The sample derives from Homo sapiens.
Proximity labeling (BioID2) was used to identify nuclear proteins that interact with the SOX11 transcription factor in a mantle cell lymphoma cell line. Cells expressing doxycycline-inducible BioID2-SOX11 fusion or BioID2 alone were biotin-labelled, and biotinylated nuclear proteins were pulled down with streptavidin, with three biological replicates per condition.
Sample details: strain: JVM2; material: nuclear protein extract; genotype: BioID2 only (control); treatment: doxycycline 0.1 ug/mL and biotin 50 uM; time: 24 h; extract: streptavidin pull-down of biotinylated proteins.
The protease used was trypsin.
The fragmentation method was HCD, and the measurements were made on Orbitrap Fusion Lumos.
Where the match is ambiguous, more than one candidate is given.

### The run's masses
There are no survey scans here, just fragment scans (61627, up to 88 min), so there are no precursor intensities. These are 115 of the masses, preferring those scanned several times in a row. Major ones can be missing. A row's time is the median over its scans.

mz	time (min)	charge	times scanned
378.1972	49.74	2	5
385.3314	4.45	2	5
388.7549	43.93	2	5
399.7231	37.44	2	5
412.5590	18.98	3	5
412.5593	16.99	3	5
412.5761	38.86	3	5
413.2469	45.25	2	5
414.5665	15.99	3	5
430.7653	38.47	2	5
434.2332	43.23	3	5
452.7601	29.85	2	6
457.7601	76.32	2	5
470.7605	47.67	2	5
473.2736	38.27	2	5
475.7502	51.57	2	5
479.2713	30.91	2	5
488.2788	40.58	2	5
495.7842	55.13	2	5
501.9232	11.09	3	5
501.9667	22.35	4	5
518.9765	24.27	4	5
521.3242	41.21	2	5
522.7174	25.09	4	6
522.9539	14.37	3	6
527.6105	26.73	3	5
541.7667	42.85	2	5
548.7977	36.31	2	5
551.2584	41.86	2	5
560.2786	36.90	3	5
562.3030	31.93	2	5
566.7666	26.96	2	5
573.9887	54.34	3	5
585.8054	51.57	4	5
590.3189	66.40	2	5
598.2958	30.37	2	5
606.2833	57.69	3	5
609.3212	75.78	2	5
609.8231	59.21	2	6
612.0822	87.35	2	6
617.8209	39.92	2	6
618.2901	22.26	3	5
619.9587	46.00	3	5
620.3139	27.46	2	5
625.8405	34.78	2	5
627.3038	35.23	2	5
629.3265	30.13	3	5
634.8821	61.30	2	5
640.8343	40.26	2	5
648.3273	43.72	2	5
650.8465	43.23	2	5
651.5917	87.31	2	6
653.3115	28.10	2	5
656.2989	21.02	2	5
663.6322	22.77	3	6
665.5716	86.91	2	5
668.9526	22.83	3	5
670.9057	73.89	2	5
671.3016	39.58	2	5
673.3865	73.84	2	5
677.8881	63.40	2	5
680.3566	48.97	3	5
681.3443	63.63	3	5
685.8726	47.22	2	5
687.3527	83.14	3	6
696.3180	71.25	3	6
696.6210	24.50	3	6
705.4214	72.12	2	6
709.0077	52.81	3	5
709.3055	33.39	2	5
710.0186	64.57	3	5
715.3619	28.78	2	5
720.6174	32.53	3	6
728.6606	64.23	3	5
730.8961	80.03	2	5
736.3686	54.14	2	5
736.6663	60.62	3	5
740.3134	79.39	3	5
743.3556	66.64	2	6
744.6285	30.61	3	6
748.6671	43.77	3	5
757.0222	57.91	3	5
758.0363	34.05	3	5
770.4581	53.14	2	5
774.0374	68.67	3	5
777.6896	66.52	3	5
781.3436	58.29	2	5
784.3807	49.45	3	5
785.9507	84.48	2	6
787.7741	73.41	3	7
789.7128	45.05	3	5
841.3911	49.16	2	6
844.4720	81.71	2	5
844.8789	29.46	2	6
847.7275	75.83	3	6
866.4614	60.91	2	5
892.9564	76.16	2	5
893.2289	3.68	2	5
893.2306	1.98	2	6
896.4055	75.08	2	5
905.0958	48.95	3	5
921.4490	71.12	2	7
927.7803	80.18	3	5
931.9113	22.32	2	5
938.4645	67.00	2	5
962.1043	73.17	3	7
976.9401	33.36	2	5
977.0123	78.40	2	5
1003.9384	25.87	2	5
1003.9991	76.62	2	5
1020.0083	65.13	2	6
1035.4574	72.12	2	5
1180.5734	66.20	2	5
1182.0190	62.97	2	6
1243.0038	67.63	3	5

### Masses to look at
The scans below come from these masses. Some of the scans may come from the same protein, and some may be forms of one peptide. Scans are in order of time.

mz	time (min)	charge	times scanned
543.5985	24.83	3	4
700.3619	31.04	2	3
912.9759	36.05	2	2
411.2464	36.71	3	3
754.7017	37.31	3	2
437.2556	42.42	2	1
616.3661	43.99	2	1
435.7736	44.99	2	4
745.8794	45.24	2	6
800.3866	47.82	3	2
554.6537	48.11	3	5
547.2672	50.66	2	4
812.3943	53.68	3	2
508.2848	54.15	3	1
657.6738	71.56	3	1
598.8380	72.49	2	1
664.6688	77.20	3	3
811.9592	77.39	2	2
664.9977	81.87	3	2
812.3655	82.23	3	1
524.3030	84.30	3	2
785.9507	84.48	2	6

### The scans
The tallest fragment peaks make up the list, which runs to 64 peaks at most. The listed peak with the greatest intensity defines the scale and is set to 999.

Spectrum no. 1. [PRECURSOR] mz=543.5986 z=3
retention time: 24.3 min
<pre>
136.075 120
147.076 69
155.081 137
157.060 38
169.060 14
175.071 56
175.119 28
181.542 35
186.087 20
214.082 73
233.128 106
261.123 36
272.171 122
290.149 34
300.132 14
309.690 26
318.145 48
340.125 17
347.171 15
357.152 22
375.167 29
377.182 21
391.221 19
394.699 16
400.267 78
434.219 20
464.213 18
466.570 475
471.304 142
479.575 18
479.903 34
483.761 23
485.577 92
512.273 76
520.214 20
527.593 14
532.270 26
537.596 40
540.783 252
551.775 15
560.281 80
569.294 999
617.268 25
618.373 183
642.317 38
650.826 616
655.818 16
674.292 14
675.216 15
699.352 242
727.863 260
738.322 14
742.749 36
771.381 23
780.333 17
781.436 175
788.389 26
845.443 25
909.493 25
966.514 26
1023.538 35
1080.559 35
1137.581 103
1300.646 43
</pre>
Putative IDs:
1. SSGPYGGGGQYFAKPR 99%
Source protein: Heterogeneous nuclear ribonucleoprotein A1 (HNRNPA1, P09651)
Peaks accounted for:
* 569.294 = y11++
* 650.826 = y12++
* 466.570 = y13+++
* 727.863 = y14++
* 540.783 = y10++
* 699.352 = y13++
* 618.373 = y5
* 781.436 = y6
* 471.304 = y4
* 155.081 = internal GP
* 272.171 = y2
* 136.075 = immonium Y
* 233.128 = internal PY-CO
* 1137.581 = y11
* 485.577 = y14+++
* 400.267 = y3
* 512.273 = y9++
* 214.082 = b3-H2O
* 147.076 = a2
* 175.071 = b2
* 318.145 = internal GPY
* 1300.646 = y12
* 537.596 = precursor-H2O+++
* 157.060 = b2-H2O
* 642.317 = y12-NH3++
* 261.123 = internal PY
* 1080.559 = y10
* 1023.538 = y9
* 375.167 = internal GPYG
* 175.119 = y1
* 966.514 = y8
* 532.270 = y10-NH3++
* 309.690 = y5++
* 909.493 = y7
* 771.381 = y15++
* 483.761 = y8++
* 186.087 = internal GQ
* 391.221 = y6++
* 300.132 = internal GGGQ

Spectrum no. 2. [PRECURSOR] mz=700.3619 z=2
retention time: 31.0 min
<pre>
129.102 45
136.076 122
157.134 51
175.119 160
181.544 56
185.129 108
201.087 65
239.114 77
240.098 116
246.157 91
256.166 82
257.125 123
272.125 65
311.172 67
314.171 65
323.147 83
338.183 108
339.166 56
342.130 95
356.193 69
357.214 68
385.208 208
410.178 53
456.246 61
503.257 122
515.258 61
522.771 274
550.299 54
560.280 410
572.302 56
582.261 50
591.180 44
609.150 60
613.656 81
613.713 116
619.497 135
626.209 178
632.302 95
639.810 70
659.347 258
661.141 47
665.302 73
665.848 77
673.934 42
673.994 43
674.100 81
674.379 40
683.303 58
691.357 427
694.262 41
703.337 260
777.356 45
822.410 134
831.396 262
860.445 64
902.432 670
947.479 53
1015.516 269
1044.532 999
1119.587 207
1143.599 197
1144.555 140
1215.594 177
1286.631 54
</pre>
Putative IDs:
1. IAAEIAQAEEQAR 99%
Source protein: SWI/SNF-related matrix-associated actin-dependent regulator of chromatin subfamily E member 1 (SMARCE1, Q969G3)
Peaks accounted for:
* 902.432 = y8
* 691.357 = precursor-H2O++
* 1015.516 = y9
* 831.396 = y7
* 703.337 = y6
* 385.208 = b4
* 1215.594 = y11
* 175.119 = y1
* 1144.555 = y10
* 503.257 = y4
* 185.129 = b2
* 632.302 = y5
* 246.157 = y2
* 256.166 = b3
* 357.214 = a4
* 272.125 = internal AAE
* 314.171 = internal AEI
* 1286.631 = y12
* 157.134 = a2

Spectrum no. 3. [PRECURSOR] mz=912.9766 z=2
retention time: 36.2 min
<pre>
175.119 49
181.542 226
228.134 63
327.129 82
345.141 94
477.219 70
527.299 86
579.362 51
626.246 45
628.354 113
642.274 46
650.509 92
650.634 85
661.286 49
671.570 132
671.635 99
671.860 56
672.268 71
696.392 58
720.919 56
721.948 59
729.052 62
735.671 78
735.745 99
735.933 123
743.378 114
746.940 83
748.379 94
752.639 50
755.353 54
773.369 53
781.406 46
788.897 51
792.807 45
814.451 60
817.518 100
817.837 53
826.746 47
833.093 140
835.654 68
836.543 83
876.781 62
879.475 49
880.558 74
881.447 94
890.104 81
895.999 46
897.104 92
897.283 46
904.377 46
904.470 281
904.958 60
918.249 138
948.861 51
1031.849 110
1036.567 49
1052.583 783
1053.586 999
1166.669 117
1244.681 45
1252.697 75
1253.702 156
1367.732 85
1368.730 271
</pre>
Putative IDs:
1. ETNLDSLPLVDTHSKR 99%
Source protein: Vimentin (VIM, P08670)
Peaks accounted for:
* 1053.586 = y9 iso1
* 1052.583 = y9
* 904.470 = precursor-NH3++
* 743.378 = y6
* 628.354 = y5
* 345.141 = b3
* 527.299 = y4
* 1367.732 = y12
* 327.129 = b3-H2O
* 1252.697 = y11
* 755.353 = b7-H2O
* 773.369 = b7
* 175.119 = y1
* 642.274 = b6-H2O

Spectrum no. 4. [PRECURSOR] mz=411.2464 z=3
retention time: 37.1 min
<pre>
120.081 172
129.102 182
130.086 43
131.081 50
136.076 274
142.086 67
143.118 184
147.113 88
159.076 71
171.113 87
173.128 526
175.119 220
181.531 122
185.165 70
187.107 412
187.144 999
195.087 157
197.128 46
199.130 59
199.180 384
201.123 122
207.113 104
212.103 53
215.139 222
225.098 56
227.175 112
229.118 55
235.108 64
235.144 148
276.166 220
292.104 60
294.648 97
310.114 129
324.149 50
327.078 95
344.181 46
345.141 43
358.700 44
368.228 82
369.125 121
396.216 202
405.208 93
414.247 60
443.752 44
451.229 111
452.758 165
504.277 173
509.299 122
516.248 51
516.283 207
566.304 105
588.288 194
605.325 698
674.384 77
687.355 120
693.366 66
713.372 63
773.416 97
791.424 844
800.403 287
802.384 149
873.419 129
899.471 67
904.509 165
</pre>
Putative IDs:
1. TLLIK[+58.0055]TVETR 75%
Source protein: Vimentin (VIM, P08670), if the peptide is right
Peaks accounted for:
* 187.144 = a2
* 791.424 = y6
* 605.325 = y5
* 173.128 = internal TV-CO
* 199.180 = internal LL-CO
* 215.139 = b2
* 276.166 = y2
* 175.119 = y1
* 396.216 = y6++
* 504.277 = y4
* 904.509 = y7
* 452.758 = y7++
* 509.299 = y8++
* 201.123 = internal TV
* 227.175 = internal LL
* 773.416 = y6-H2O
* 405.208 = y3
* 229.118 = internal VE
* 197.128 = b2-H2O
* 443.752 = y7-H2O++

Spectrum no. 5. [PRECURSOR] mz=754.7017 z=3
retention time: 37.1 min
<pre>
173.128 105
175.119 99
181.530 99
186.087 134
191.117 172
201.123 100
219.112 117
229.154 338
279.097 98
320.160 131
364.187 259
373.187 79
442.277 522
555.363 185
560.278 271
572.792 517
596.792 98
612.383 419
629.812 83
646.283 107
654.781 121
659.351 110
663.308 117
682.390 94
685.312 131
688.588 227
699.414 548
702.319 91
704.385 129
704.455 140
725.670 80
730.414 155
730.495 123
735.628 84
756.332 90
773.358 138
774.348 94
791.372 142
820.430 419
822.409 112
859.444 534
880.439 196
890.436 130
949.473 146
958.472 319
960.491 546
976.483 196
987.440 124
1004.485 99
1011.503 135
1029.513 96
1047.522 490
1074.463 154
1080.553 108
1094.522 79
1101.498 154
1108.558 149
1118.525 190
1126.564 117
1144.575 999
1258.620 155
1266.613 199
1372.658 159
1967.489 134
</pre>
Putative IDs: not identified

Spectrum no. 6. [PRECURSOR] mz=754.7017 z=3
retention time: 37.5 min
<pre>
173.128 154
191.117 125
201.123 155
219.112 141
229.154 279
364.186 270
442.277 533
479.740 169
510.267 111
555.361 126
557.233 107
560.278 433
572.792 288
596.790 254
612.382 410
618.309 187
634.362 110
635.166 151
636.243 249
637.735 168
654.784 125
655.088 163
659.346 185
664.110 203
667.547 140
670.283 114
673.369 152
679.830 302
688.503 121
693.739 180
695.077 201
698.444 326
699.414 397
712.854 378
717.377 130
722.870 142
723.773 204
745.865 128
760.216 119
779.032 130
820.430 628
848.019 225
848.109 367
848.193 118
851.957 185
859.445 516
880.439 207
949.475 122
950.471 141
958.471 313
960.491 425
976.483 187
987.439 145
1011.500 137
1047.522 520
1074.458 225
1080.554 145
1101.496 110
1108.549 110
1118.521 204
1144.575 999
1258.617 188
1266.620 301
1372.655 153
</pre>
Putative IDs: unassigned

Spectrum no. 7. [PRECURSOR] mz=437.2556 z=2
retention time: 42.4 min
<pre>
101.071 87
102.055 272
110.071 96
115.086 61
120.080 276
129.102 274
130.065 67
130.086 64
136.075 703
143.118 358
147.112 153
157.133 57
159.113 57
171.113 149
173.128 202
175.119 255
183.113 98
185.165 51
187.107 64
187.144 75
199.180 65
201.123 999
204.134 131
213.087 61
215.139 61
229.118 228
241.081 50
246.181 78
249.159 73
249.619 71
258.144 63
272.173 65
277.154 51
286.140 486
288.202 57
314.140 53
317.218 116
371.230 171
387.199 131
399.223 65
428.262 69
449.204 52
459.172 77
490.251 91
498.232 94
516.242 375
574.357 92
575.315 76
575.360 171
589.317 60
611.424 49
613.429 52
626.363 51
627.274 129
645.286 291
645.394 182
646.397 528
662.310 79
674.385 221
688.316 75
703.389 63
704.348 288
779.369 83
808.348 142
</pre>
Putative IDs: no confident match

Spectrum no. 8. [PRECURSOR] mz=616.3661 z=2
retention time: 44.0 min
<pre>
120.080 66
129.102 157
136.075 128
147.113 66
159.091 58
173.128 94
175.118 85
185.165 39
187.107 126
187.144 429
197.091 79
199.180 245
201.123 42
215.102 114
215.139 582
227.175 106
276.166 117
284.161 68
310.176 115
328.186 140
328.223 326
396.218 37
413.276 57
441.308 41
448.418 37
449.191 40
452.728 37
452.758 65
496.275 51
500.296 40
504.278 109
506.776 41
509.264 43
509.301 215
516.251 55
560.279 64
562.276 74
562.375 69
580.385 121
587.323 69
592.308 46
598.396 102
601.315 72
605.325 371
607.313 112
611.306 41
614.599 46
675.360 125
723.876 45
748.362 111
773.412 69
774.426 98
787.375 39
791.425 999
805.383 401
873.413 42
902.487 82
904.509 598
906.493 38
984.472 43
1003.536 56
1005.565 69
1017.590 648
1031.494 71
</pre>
Putative IDs:
1. TLLIK[+58.0055]TVETR 75%
Source protein: Vimentin (VIM, P08670), if the peptide is right
Peaks accounted for:
* 791.425 = y6
* 1017.590 = y8
* 904.509 = y7
* 215.139 = b2
* 187.144 = a2
* 605.325 = y5
* 328.223 = b3
* 199.180 = internal LL-CO
* 509.301 = y8++
* 276.166 = y2
* 504.278 = y4
* 227.175 = internal LL
* 173.128 = internal TV-CO
* 175.118 = y1
* 773.412 = y6-H2O
* 452.758 = y7++
* 413.276 = internal LIK[+58.0055]
* 201.123 = internal TV
* 441.308 = b4
* 500.296 = y8-H2O++
* 396.218 = y6++

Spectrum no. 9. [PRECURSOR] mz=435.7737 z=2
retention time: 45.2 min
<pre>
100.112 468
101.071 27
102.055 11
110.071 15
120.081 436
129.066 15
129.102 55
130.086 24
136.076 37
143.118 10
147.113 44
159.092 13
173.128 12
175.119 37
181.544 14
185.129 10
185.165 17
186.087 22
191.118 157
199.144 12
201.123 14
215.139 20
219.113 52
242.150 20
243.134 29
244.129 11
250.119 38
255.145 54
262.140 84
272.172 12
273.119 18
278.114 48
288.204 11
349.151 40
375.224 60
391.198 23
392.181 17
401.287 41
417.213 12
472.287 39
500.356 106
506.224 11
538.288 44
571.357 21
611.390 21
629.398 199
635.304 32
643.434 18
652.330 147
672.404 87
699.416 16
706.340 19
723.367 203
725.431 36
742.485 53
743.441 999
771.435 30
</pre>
Putative IDs:
1. GAIEVLIR 90%
Source protein: RNA-binding protein 25 (RBM25, P49756)
Peaks accounted for:
* 629.398 = y5
* 500.356 = y4
* 742.485 = y6
* 401.287 = y3
* 175.119 = y1
* 101.071 = a2
* 611.390 = y5-H2O
* 242.150 = b3
* 129.066 = b2
* 288.204 = y2
* 102.055 = immonium E
Apparently also in the isolation window: FANYIDK (2+), giving y1 147.113, b2 219.113, y2 262.140, y3 375.224, y4 538.288, y5 652.330, y6 723.367

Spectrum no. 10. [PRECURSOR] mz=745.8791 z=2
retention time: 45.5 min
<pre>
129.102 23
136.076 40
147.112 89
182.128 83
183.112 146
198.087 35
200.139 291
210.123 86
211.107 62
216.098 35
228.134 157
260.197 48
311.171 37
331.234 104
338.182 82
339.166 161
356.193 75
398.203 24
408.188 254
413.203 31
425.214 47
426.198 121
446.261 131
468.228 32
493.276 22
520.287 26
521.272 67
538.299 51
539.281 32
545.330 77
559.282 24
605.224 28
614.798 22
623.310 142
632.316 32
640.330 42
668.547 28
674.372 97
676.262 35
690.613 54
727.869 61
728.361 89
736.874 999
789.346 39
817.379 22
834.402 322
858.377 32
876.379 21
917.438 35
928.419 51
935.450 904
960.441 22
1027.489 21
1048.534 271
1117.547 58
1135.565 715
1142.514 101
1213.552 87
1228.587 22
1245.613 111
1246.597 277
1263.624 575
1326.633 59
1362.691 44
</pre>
Putative IDs:
1. QVQSLTC[+57.0215]EVDALK 99%
Source protein: Vimentin (VIM, P08670)
Peaks accounted for:
* 736.874 = precursor-H2O++
* 935.450 = y8
* 1135.565 = y10
* 1263.624 = y11
* 834.402 = y7
* 200.139 = a2
* 1246.597 = y11-NH3
* 1048.534 = y9
* 339.166 = b3-NH3
* 228.134 = b2
* 623.310 = y11-H2O++
* 446.261 = y4
* 426.198 = b4-NH3
* 1245.613 = y11-H2O
* 331.234 = y3
* 1142.514 = b10-H2O
* 674.372 = y6
* 147.112 = y1
* 1213.552 = b11-H2O
* 210.123 = b2-H2O
* 338.182 = b3-H2O
* 545.330 = y5
* 356.193 = b3
* 211.107 = b2-NH3
* 1326.633 = b12-H2O
* 1117.547 = y10-H2O
* 928.419 = b8-H2O
* 538.299 = b5-H2O
* 260.197 = y2
* 425.214 = b4-H2O
* 1362.691 = y12
* 640.330 = b6-NH3
* 917.438 = y8-H2O
* 198.087 = internal QS-H2O
* 216.098 = internal QS
* 632.316 = y11++
* 468.228 = y8++
* 539.281 = b5-NH3
* 559.282 = y10-H2O++
* 129.102 = y1-H2O
* 817.379 = b7
* 1027.489 = b9-H2O

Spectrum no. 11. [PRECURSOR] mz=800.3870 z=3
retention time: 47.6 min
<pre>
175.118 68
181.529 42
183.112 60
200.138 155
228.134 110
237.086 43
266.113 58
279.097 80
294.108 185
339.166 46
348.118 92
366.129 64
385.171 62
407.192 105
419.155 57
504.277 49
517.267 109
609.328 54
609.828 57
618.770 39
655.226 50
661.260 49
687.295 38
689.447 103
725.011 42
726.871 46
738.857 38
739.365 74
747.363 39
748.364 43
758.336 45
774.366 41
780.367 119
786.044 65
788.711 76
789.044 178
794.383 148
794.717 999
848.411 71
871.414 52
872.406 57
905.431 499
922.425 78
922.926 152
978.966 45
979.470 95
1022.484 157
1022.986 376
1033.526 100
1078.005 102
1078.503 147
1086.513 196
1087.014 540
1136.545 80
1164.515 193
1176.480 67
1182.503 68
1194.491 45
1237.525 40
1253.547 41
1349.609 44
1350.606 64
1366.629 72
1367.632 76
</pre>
Against scan 10, the neutral mass is about 908.40 Da heavier. Shared peaks include scan 10's b2. Moved by the same mass, divided by the ion's charge: that scan's y8++ to 922.425 (y16++ here), y11++ to 1086.513 (y19++ here).
Putative IDs:
1. QVQSLTC[+57.0215]EVDALKGTNESLER and a sodium ion in place of a proton (+21.982 Da), position not fixed by the fragments 90%
Source protein: Vimentin (VIM, P08670)
Peaks accounted for:
* 794.717 = precursor-NH3+++
* 905.431 = y8
* 1022.986 = y18++ iso1
* 1086.513 = y19++
* 1022.484 = y18++
* 200.138 = a2
* 922.926 = y16++ iso1
* 794.383 = precursor-H2O+++
* 1078.503 = y19-NH3++ iso1
* 228.134 = b2
* 517.267 = y9++
* 1078.005 = y19-NH3++
* 1033.526 = y9
* 979.470 = y17++ iso1
* 348.118 = internal EVD[+21.9819]-H2O
* 922.425 = y16++
* 1367.632 = b12 iso1
* 1366.629 = b12
* 848.411 = y7
* 175.118 = y1
* 1182.503 = b10
* 1350.606 = b12-NH3 iso1
* 366.129 = internal EVD[+21.9819]
* 609.828 = y11++ iso1
* 609.328 = y11++
* 504.277 = y4
* 339.166 = b3-NH3
* 978.966 = y17++
* 1349.609 = b12-NH3
* 237.086 = internal VD[+21.9819]
* 1253.547 = b11
* 747.363 = y6
* 738.857 = b13-H2O++

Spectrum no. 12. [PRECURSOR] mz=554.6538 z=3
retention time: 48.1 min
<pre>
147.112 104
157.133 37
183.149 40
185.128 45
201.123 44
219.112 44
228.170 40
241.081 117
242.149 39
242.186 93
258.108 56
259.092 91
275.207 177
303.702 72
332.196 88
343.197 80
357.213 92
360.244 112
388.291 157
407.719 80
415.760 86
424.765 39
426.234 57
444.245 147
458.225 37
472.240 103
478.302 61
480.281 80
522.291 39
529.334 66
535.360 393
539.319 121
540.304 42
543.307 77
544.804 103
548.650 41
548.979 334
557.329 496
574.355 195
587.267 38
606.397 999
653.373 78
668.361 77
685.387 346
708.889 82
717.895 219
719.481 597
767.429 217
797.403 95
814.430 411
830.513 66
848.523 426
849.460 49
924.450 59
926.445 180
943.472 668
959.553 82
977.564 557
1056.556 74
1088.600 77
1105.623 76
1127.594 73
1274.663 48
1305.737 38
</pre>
Putative IDs:
1. KVESLQEEIAFLKK 99%
Source protein: Vimentin (VIM, P08670)
Peaks accounted for:
* 606.397 = y5
* 943.472 = b8
* 719.481 = y6
* 977.564 = y8
* 557.329 = b5
* 848.523 = y7
* 814.430 = b7
* 535.360 = y4
* 685.387 = b6
* 548.979 = precursor-NH3+++
* 717.895 = y12++
* 767.429 = y13++
* 926.445 = b8-NH3
* 275.207 = y2
* 388.291 = y3
* 444.245 = b4
* 539.319 = b5-H2O
* 241.081 = internal EE-H2O
* 360.244 = y6++
* 147.112 = y1
* 472.240 = b8++
* 544.804 = y9-NH3++
* 797.403 = b7-NH3
* 242.186 = internal LK
* 357.213 = b3
* 259.092 = internal EE
* 332.196 = internal IAF
* 415.760 = y7-H2O++
* 708.889 = y12-H2O++
* 959.553 = y8-H2O
* 480.281 = y8-H2O++
* 407.719 = b7++
* 343.197 = b6++
* 653.373 = y11++
* 668.361 = b6-NH3
* 1088.600 = y9-NH3
* 1105.623 = y9
* 1056.556 = b9
* 1127.594 = b10
* 303.702 = y5++
* 529.334 = a5
* 830.513 = y7-H2O
* 426.234 = b4-H2O
* 258.108 = internal QE
* 1274.663 = b11
* 185.128 = internal IA
* 219.112 = internal AF
* 201.123 = internal SL
* 540.304 = b5-NH3
* 548.650 = precursor-H2O+++
* 228.170 = b2
* 424.765 = y7++
* 242.149 = internal LQ
* 1305.737 = y11
* 157.133 = internal IA-CO
* 458.225 = internal ESLQ

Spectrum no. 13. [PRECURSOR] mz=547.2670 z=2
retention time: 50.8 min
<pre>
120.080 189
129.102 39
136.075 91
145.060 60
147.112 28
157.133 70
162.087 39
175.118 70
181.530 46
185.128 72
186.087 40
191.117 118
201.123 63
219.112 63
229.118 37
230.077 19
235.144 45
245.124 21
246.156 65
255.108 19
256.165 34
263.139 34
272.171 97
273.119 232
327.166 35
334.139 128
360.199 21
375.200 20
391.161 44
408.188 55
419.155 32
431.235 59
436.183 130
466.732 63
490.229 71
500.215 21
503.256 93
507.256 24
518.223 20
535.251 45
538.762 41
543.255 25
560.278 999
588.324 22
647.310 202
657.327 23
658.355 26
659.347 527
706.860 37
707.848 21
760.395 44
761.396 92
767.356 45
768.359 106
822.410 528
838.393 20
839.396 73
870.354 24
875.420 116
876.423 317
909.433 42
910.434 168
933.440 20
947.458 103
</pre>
Putative IDs:
1. FADLSEAANR 99%
Source protein: Vimentin (VIM, P08670)
Peaks accounted for:
* 560.278 = y5
* 647.310 = y6
* 120.080 = immonium F
* 334.139 = b3
* 191.117 = a2
* 875.420 = y8
* 175.118 = y1
* 219.112 = b2
* 431.235 = y4
* 760.395 = y7
* 543.255 = y5-NH3
* 360.199 = y3

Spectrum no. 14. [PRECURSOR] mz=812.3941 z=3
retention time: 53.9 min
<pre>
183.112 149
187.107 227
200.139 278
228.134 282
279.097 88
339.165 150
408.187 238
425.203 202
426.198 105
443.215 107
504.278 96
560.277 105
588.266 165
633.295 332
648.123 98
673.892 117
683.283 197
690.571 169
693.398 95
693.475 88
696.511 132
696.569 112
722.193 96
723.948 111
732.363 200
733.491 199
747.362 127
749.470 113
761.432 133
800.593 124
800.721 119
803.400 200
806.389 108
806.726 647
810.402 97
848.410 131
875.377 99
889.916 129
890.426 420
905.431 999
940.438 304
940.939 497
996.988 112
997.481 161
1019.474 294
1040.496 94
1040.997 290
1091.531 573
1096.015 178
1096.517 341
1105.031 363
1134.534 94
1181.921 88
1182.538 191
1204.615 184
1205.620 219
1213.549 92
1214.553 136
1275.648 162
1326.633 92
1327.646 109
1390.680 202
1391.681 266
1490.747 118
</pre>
Against scan 11, the neutral mass is about 36.02 Da heavier. The peaks in common include that scan's b2, y4, y6, y7 and y8. Shifted by that mass, divided by the ion's charge: that scan's y16++ to 940.438, y17++ to 996.988, y18++ to 1040.496.
Putative IDs:
1. QVQSLTC[+57.0215]EVDALK[+58.0055]GTNESLER 75%
Source protein: Vimentin (VIM, P08670), if the peptide is right
Peaks accounted for:
* 905.431 = y8
* 806.726 = precursor-NH3+++
* 1091.531 = y9
* 940.939 = y16++ iso1
* 1096.517 = y19-NH3++ iso1
* 940.438 = y16++
* 228.134 = b2
* 200.139 = a2
* 1391.681 = y12 iso1
* 1205.620 = y10 iso1
* 1390.680 = y12
* 1204.615 = y10
* 1096.015 = y19-NH3++
* 1275.648 = y11
* 997.481 = y17++ iso1
* 339.165 = b3-NH3
* 1214.553 = b11-H2O iso1
* 848.410 = y7
* 889.916 = y15++
* 747.362 = y6
* 996.988 = y17++
* 1327.646 = b12-H2O iso1
* 806.389 = precursor-H2O+++
* 426.198 = b4-NH3
* 504.278 = y4
* 1040.496 = y18++
* 1213.549 = b11-H2O
* 1326.633 = b12-H2O

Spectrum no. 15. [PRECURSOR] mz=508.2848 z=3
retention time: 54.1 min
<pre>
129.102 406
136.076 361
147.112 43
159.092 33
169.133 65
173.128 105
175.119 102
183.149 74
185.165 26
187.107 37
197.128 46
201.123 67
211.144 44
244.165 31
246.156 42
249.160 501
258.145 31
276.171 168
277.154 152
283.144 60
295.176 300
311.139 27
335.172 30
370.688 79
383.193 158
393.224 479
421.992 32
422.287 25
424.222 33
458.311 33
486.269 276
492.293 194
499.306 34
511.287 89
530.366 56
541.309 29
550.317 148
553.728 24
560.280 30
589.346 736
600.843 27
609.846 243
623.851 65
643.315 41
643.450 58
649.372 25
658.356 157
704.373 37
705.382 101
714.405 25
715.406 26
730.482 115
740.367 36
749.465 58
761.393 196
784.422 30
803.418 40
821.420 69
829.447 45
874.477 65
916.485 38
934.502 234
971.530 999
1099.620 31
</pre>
Putative IDs:
1. LYFKPIGDPVFAR 99%
Source protein: Structural maintenance of chromosomes flexible hinge domain-containing protein 1 (SMCHD1, A6NHR9)
Peaks accounted for:
* 971.530 = y9
* 589.346 = y5
* 249.160 = a2
* 393.224 = y3
* 136.076 = immonium Y
* 295.176 = y5++
* 486.269 = y9++
* 934.502 = b8
* 761.393 = y7
* 492.293 = y4
* 276.171 = internal FK
* 383.193 = internal PIGD
* 277.154 = b2
* 550.317 = y10++
* 175.119 = y1
* 705.382 = y12++
* 183.149 = internal PI-CO
* 169.133 = internal PV-CO
* 623.851 = y11++
* 874.477 = y8
* 283.144 = internal YF-CO
* 197.128 = internal PV
* 211.144 = internal PI
* 246.156 = y2
* 916.485 = b8-H2O
* 704.373 = y6
* 424.222 = b3
* 1099.620 = y10
* 541.309 = y10-H2O++
* 311.139 = internal YF
* 649.372 = b5

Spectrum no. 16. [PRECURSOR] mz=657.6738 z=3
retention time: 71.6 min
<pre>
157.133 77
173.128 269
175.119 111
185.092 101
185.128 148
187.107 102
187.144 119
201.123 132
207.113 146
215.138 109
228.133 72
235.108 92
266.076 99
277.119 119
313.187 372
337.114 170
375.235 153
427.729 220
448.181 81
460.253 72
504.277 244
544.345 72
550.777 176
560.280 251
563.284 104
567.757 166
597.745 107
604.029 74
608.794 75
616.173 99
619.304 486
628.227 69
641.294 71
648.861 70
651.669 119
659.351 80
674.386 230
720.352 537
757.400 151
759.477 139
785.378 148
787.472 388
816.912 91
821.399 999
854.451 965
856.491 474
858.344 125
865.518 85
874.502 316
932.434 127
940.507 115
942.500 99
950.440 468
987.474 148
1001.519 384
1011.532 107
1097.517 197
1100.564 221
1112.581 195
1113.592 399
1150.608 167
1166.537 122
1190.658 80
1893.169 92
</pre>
Putative IDs:
1. K[+58.0055]LFIGGLSFETTDESLR 75%
Source protein: Heterogeneous nuclear ribonucleoprotein A1 (HNRNPA1, P09651) (or a close relative), if the peptide is right
Peaks accounted for:
* 821.399 = y7
* 720.352 = y6
* 619.304 = y5
* 856.491 = b8-H2O
* 950.440 = y8
* 787.472 = b7
* 874.502 = b8
* 173.128 = internal LS-CO
* 504.277 = y4
* 674.386 = b6
* 1097.517 = y9
* 1150.608 = b10
* 375.235 = y3
* 207.113 = internal SF-CO
* 759.477 = a7
* 201.123 = internal LS
* 932.434 = y8-H2O
* 1166.537 = y10-H2O
* 277.119 = internal FE
* 651.669 = precursor-H2O+++
* 175.119 = y1
* 235.108 = internal SF
* 228.133 = internal IGG

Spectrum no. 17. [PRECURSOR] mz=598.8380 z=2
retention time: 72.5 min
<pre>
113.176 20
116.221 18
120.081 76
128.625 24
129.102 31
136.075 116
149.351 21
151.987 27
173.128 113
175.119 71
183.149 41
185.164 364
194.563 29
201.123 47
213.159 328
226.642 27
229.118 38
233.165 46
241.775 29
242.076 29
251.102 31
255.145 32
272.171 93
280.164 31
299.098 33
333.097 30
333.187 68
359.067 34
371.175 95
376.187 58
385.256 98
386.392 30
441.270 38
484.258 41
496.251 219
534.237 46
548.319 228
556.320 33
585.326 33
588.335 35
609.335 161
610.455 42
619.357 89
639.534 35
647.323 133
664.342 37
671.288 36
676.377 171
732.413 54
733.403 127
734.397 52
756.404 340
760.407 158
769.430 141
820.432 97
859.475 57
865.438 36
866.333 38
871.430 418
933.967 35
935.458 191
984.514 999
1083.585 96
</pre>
Putative IDs:
1. LVLDFIYTGR 99%
Source protein: Hypermethylated in cancer 1 protein (HIC1, Q14526)
Peaks accounted for:
* 984.514 = y8
* 871.430 = y7
* 185.164 = a2
* 756.404 = y6
* 213.159 = b2
* 496.251 = y4
* 609.335 = y5
* 136.075 = immonium Y
* 1083.585 = y9
* 120.081 = immonium F
* 175.119 = y1
* 333.187 = y3
* 376.187 = internal LDF
* 201.123 = internal LD-CO
* 229.118 = internal LD
* 441.270 = b4
* 588.335 = b5
Apparently also in the isolation window: LPC[+57.0215]IYLVDSGGAYLPR (3+), giving y2 272.171, b3 371.175, y3 385.256, b4 484.258, y4 548.319, y5 619.357, b5 647.323, y6 676.377, y7 733.403, b6 760.407, y8 820.432, b7 859.475, y9 935.458

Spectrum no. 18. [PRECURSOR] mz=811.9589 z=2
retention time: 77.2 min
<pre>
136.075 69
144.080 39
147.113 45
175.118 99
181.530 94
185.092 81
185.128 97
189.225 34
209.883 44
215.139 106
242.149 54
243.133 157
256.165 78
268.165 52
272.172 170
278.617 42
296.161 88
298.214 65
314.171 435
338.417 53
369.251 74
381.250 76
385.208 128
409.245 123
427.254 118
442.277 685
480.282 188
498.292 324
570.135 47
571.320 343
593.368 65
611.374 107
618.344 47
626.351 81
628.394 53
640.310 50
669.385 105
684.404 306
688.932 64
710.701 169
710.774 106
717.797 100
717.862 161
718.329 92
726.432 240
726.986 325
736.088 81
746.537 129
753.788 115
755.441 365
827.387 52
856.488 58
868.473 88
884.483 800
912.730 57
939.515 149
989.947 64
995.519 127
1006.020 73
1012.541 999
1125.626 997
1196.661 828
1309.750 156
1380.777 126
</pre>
Putative IDs:
1. ELALALQEALEPAVR 99%
Source protein: Exosome complex component MTR3 (EXOSC6, Q5RKV6)
Peaks accounted for:
* 1012.541 = y9
* 1125.626 = y10
* 1196.661 = y11
* 884.483 = y8
* 442.277 = y4
* 314.171 = b3
* 755.441 = y7
* 571.320 = y5
* 498.292 = b5
* 684.404 = y6
* 480.282 = b5-H2O
* 243.133 = b2
* 1309.750 = y12
* 939.515 = b9
* 995.519 = y9-NH3
* 1380.777 = y13
* 409.245 = b4-H2O
* 427.254 = b4
* 611.374 = b6
* 215.139 = a2
* 175.118 = y1
* 185.128 = internal LA
* 296.161 = b3-H2O
* 868.473 = b8
* 256.165 = internal ALA
* 369.251 = internal LALA
* 298.214 = internal LAL
* 593.368 = b6-H2O
* 242.149 = internal LQ
* 268.165 = internal PAV

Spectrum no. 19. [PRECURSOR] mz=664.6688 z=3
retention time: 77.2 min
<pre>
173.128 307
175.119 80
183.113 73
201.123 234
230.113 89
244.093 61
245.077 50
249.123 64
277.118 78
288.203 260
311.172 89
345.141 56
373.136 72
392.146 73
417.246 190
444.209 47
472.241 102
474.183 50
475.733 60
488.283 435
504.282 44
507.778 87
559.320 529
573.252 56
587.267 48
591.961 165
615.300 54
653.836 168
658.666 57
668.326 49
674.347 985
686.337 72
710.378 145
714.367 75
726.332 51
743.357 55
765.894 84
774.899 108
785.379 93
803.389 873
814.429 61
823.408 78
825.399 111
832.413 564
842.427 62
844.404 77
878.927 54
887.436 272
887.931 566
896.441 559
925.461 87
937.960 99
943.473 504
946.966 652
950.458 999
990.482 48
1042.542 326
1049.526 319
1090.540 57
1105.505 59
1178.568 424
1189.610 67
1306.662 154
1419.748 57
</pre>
Putative IDs:
1. VTQDELKEVFEDAAEIR 99%
Source protein: Nucleolin (NCL, P19338)
Peaks accounted for:
* 950.458 = y8
* 674.347 = y6
* 803.389 = y7
* 946.966 = y16++
* 887.931 = y15-NH3++
* 832.413 = y14++
* 896.441 = y15++
* 559.320 = y5
* 943.473 = b8
* 488.283 = y4
* 1178.568 = y10
* 1042.542 = b9
* 1049.526 = y9
* 173.128 = a2
* 887.436 = y15-H2O++
* 288.203 = y2
* 201.123 = b2
* 417.246 = y3
* 653.836 = y11++
* 1306.662 = y11
* 710.378 = y12++
* 774.899 = y13++
* 472.241 = b8++
* 937.960 = y16-H2O++
* 785.379 = y7-H2O
* 311.172 = b3-H2O
* 230.113 = internal TQ
* 925.461 = b8-H2O
* 765.894 = y13-H2O++
* 175.119 = y1
* 277.118 = internal FE
* 823.408 = y14-H2O++
* 392.146 = internal FED
* 183.113 = b2-H2O
* 373.136 = internal QDE
* 686.337 = b6
* 1189.610 = b10
* 249.123 = internal FE-CO
* 244.093 = internal QD
* 814.429 = b7
* 475.733 = y8++
* 658.666 = precursor-H2O+++
* 1419.748 = y12
* 345.141 = internal TQD
* 573.252 = b5
* 245.077 = internal DE
* 474.183 = internal TQDE
* 668.326 = b6-H2O
* 444.209 = b4
* 504.282 = internal KEVF

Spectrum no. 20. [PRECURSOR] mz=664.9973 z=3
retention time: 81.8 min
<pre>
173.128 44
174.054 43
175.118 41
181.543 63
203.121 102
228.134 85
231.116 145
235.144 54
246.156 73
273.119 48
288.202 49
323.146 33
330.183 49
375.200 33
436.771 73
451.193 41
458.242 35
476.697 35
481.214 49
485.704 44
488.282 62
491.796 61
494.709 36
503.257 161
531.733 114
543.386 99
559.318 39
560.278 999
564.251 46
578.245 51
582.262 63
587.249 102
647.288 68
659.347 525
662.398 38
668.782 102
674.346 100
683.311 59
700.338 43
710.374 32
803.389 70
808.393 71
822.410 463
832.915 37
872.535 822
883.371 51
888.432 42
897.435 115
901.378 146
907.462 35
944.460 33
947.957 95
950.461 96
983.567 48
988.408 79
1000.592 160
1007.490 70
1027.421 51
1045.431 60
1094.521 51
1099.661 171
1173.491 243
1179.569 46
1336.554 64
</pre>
Against scan 19, the neutral mass is about 0.99 Da heavier. Shared peaks include scan 19's y1, y2, y4, y5, y6, y7, y8 and y12++. Shifted by that mass: that scan's b8 to 944.460.
Putative IDs:
1. VTQ[+0.9840]DELKEVFEDAAEIR 70%
Source protein: Nucleolin (NCL, P19338), if the peptide is right
Peaks accounted for:
* 674.346 = y6
* 950.461 = y8
* 803.389 = y7
* 488.282 = y4
* 288.202 = y2
* 173.128 = a2
* 175.118 = y1
* 559.318 = y5
* 944.460 = b8
* 710.374 = y12++

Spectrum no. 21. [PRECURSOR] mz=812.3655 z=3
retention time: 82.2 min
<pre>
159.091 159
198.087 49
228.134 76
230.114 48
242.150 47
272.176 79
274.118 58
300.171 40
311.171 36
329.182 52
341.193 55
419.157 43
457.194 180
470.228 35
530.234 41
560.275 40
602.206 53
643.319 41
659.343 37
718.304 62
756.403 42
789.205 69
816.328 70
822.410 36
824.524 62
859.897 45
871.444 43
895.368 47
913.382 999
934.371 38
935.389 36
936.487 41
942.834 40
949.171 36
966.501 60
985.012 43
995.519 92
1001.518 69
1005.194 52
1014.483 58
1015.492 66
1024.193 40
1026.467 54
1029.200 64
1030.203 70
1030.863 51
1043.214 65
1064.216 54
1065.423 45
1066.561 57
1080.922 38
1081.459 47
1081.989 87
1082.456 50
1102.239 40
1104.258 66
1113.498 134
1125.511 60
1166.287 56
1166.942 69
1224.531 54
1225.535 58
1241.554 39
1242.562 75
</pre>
Putative IDs:
1. WSTDEVSEFIQSLPGC[+57.0215]EEHGK 99%
Source protein: Lethal(3)malignant brain tumor-like protein 3 (L3MBTL3, Q96JM7)
Peaks accounted for:
* 913.382 = y8
* 457.194 = y8++
* 159.091 = immonium W
* 1113.498 = y10
* 816.328 = y7
* 718.304 = b6
* 274.118 = b2
* 1225.535 = y11-NH3 iso1
* 341.193 = y3
* 1026.467 = y9
* 1224.531 = y11-NH3
* 329.182 = internal IQS
* 895.368 = y8-H2O
* 242.150 = internal IQ
* 1241.554 = y11
* 934.371 = b8
* 311.171 = internal IQS-H2O

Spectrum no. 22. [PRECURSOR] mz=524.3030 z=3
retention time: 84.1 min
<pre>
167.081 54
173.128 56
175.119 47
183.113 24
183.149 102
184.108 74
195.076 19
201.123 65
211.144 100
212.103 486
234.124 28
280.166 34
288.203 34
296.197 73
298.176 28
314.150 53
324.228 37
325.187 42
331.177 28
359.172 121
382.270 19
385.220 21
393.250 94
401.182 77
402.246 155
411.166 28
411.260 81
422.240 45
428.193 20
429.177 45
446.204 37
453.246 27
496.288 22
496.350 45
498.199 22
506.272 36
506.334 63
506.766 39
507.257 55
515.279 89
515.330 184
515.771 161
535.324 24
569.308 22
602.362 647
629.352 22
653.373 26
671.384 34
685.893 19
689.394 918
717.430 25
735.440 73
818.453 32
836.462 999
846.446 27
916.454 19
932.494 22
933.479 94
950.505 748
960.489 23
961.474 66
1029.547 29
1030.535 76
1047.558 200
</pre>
Putative IDs:
1. ISLPLPNFSSLNLR 99%
Source protein: Vimentin (VIM, P08670)
Peaks accounted for:
* 836.462 = y7
* 689.394 = y6
* 950.505 = y8
* 602.362 = y5
* 212.103 = internal PN
* 1047.558 = y9
* 515.330 = y4
* 515.771 = y9-NH3++
* 402.246 = y3
* 359.172 = internal PNF
* 183.149 = internal LP-CO
* 211.144 = internal LP
* 933.479 = y8-NH3
* 393.250 = b4-H2O
* 515.279 = y9-H2O++
* 411.260 = b4
* 1030.535 = y9-NH3
* 184.108 = internal PN-CO
* 296.197 = b3-H2O
* 735.440 = b7
* 201.123 = b2
* 506.334 = b5-H2O
* 173.128 = a2
* 175.119 = y1
* 422.240 = internal PLPN
* 325.187 = internal LPN
* 446.204 = internal PNFS
* 324.228 = internal LPL
* 671.384 = y6-H2O
* 280.166 = internal SLP-H2O
* 288.203 = y2
* 818.453 = y7-H2O
* 1029.547 = y9-H2O
* 298.176 = internal SLP
* 717.430 = b7-H2O
* 183.113 = b2-H2O
* 629.352 = y11++
* 569.308 = internal PLPNF
* 932.494 = y8-H2O
* 385.220 = y3-NH3
* 685.893 = y12++

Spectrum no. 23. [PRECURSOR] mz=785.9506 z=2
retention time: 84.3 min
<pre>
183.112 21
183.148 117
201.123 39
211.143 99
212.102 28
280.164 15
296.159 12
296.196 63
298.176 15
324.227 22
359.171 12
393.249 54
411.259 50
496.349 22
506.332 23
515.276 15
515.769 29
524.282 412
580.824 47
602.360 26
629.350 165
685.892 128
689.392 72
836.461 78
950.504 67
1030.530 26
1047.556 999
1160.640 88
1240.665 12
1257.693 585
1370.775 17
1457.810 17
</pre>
Same neutral mass as scan 22, at another charge and at about the same time. Recurring here: that scan's b4, y5, y6, y7, y8, y9, y11++ and y12++.
Putative IDs:
1. ISLPLPNFSSLNLR 99%
Source protein: Vimentin (VIM, P08670)
Peaks accounted for:
* 1047.556 = y9
* 1257.693 = y11
* 524.282 = y9++
* 629.350 = y11++
* 685.892 = y12++
* 183.148 = internal LP-CO
* 211.143 = internal LP
* 1160.640 = y10
* 836.461 = y7
* 689.392 = y6
* 950.504 = y8
* 296.196 = b3-H2O
* 393.249 = b4-H2O
* 411.259 = b4
* 580.824 = y10++
* 201.123 = b2
* 515.769 = y9-NH3++
* 212.102 = internal PN
* 1030.530 = y9-NH3
* 602.360 = y5
* 506.332 = b5-H2O
* 324.227 = internal LPL
* 183.112 = b2-H2O
* 1457.810 = y13
* 1370.775 = y12
* 298.176 = internal SLP
* 280.164 = internal SLP-H2O
* 515.276 = y9-H2O++
* 1240.665 = y11-NH3
* 359.171 = internal PNF

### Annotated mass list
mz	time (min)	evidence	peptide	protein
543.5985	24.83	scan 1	SSGPYGGGGQYFAKPR	HNRNPA1
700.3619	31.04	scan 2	IAAEIAQAEEQAR	SMARCE1
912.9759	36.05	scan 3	ETNLDSLPLVDTHSKR	VIM
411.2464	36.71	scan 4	TLLIK[+58.0055]TVETR (uncertain)	VIM, if the peptide is right
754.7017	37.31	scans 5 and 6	unassigned	-
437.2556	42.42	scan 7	unassigned	-
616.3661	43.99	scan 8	TLLIK[+58.0055]TVETR (uncertain)	VIM, if the peptide is right
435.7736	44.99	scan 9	GAIEVLIR	RBM25
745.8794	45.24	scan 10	QVQSLTC[+57.0215]EVDALK	VIM
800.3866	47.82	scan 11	QVQSLTC[+57.0215]EVDALKGTNESLER with a sodium ion in place of a proton (+21.982 Da) (unlocalised)	VIM
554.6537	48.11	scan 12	KVESLQEEIAFLKK	VIM
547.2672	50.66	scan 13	FADLSEAANR	VIM
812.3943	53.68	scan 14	QVQSLTC[+57.0215]EVDALK[+58.0055]GTNESLER (uncertain)	VIM, if the peptide is right
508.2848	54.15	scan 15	LYFKPIGDPVFAR	SMCHD1
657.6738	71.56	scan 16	K[+58.0055]LFIGGLSFETTDESLR (uncertain)	HNRNPA1 (or a close relative), if the peptide is right
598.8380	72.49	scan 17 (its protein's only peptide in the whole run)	LVLDFIYTGR	HIC1 (rests on one peptide)
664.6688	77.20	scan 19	VTQDELKEVFEDAAEIR	NCL
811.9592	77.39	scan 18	ELALALQEALEPAVR	EXOSC6
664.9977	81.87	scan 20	VTQ[+0.9840]DELKEVFEDAAEIR (uncertain)	NCL, if the peptide is right
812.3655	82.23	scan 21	WSTDEVSEFIQSLPGC[+57.0215]EEHGK	L3MBTL3
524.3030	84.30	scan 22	ISLPLPNFSSLNLR	VIM
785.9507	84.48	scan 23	ISLPLPNFSSLNLR	VIM

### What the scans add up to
- Scans 3, 10, 11, 12, 13, 22 and 23: 6 peptides of Vimentin (VIM, P08670). These scans cover residues 223-236, 295-304, 322-342 and 411-440 of its 466 residues. Scans 4, 8 and 14 may belong here too.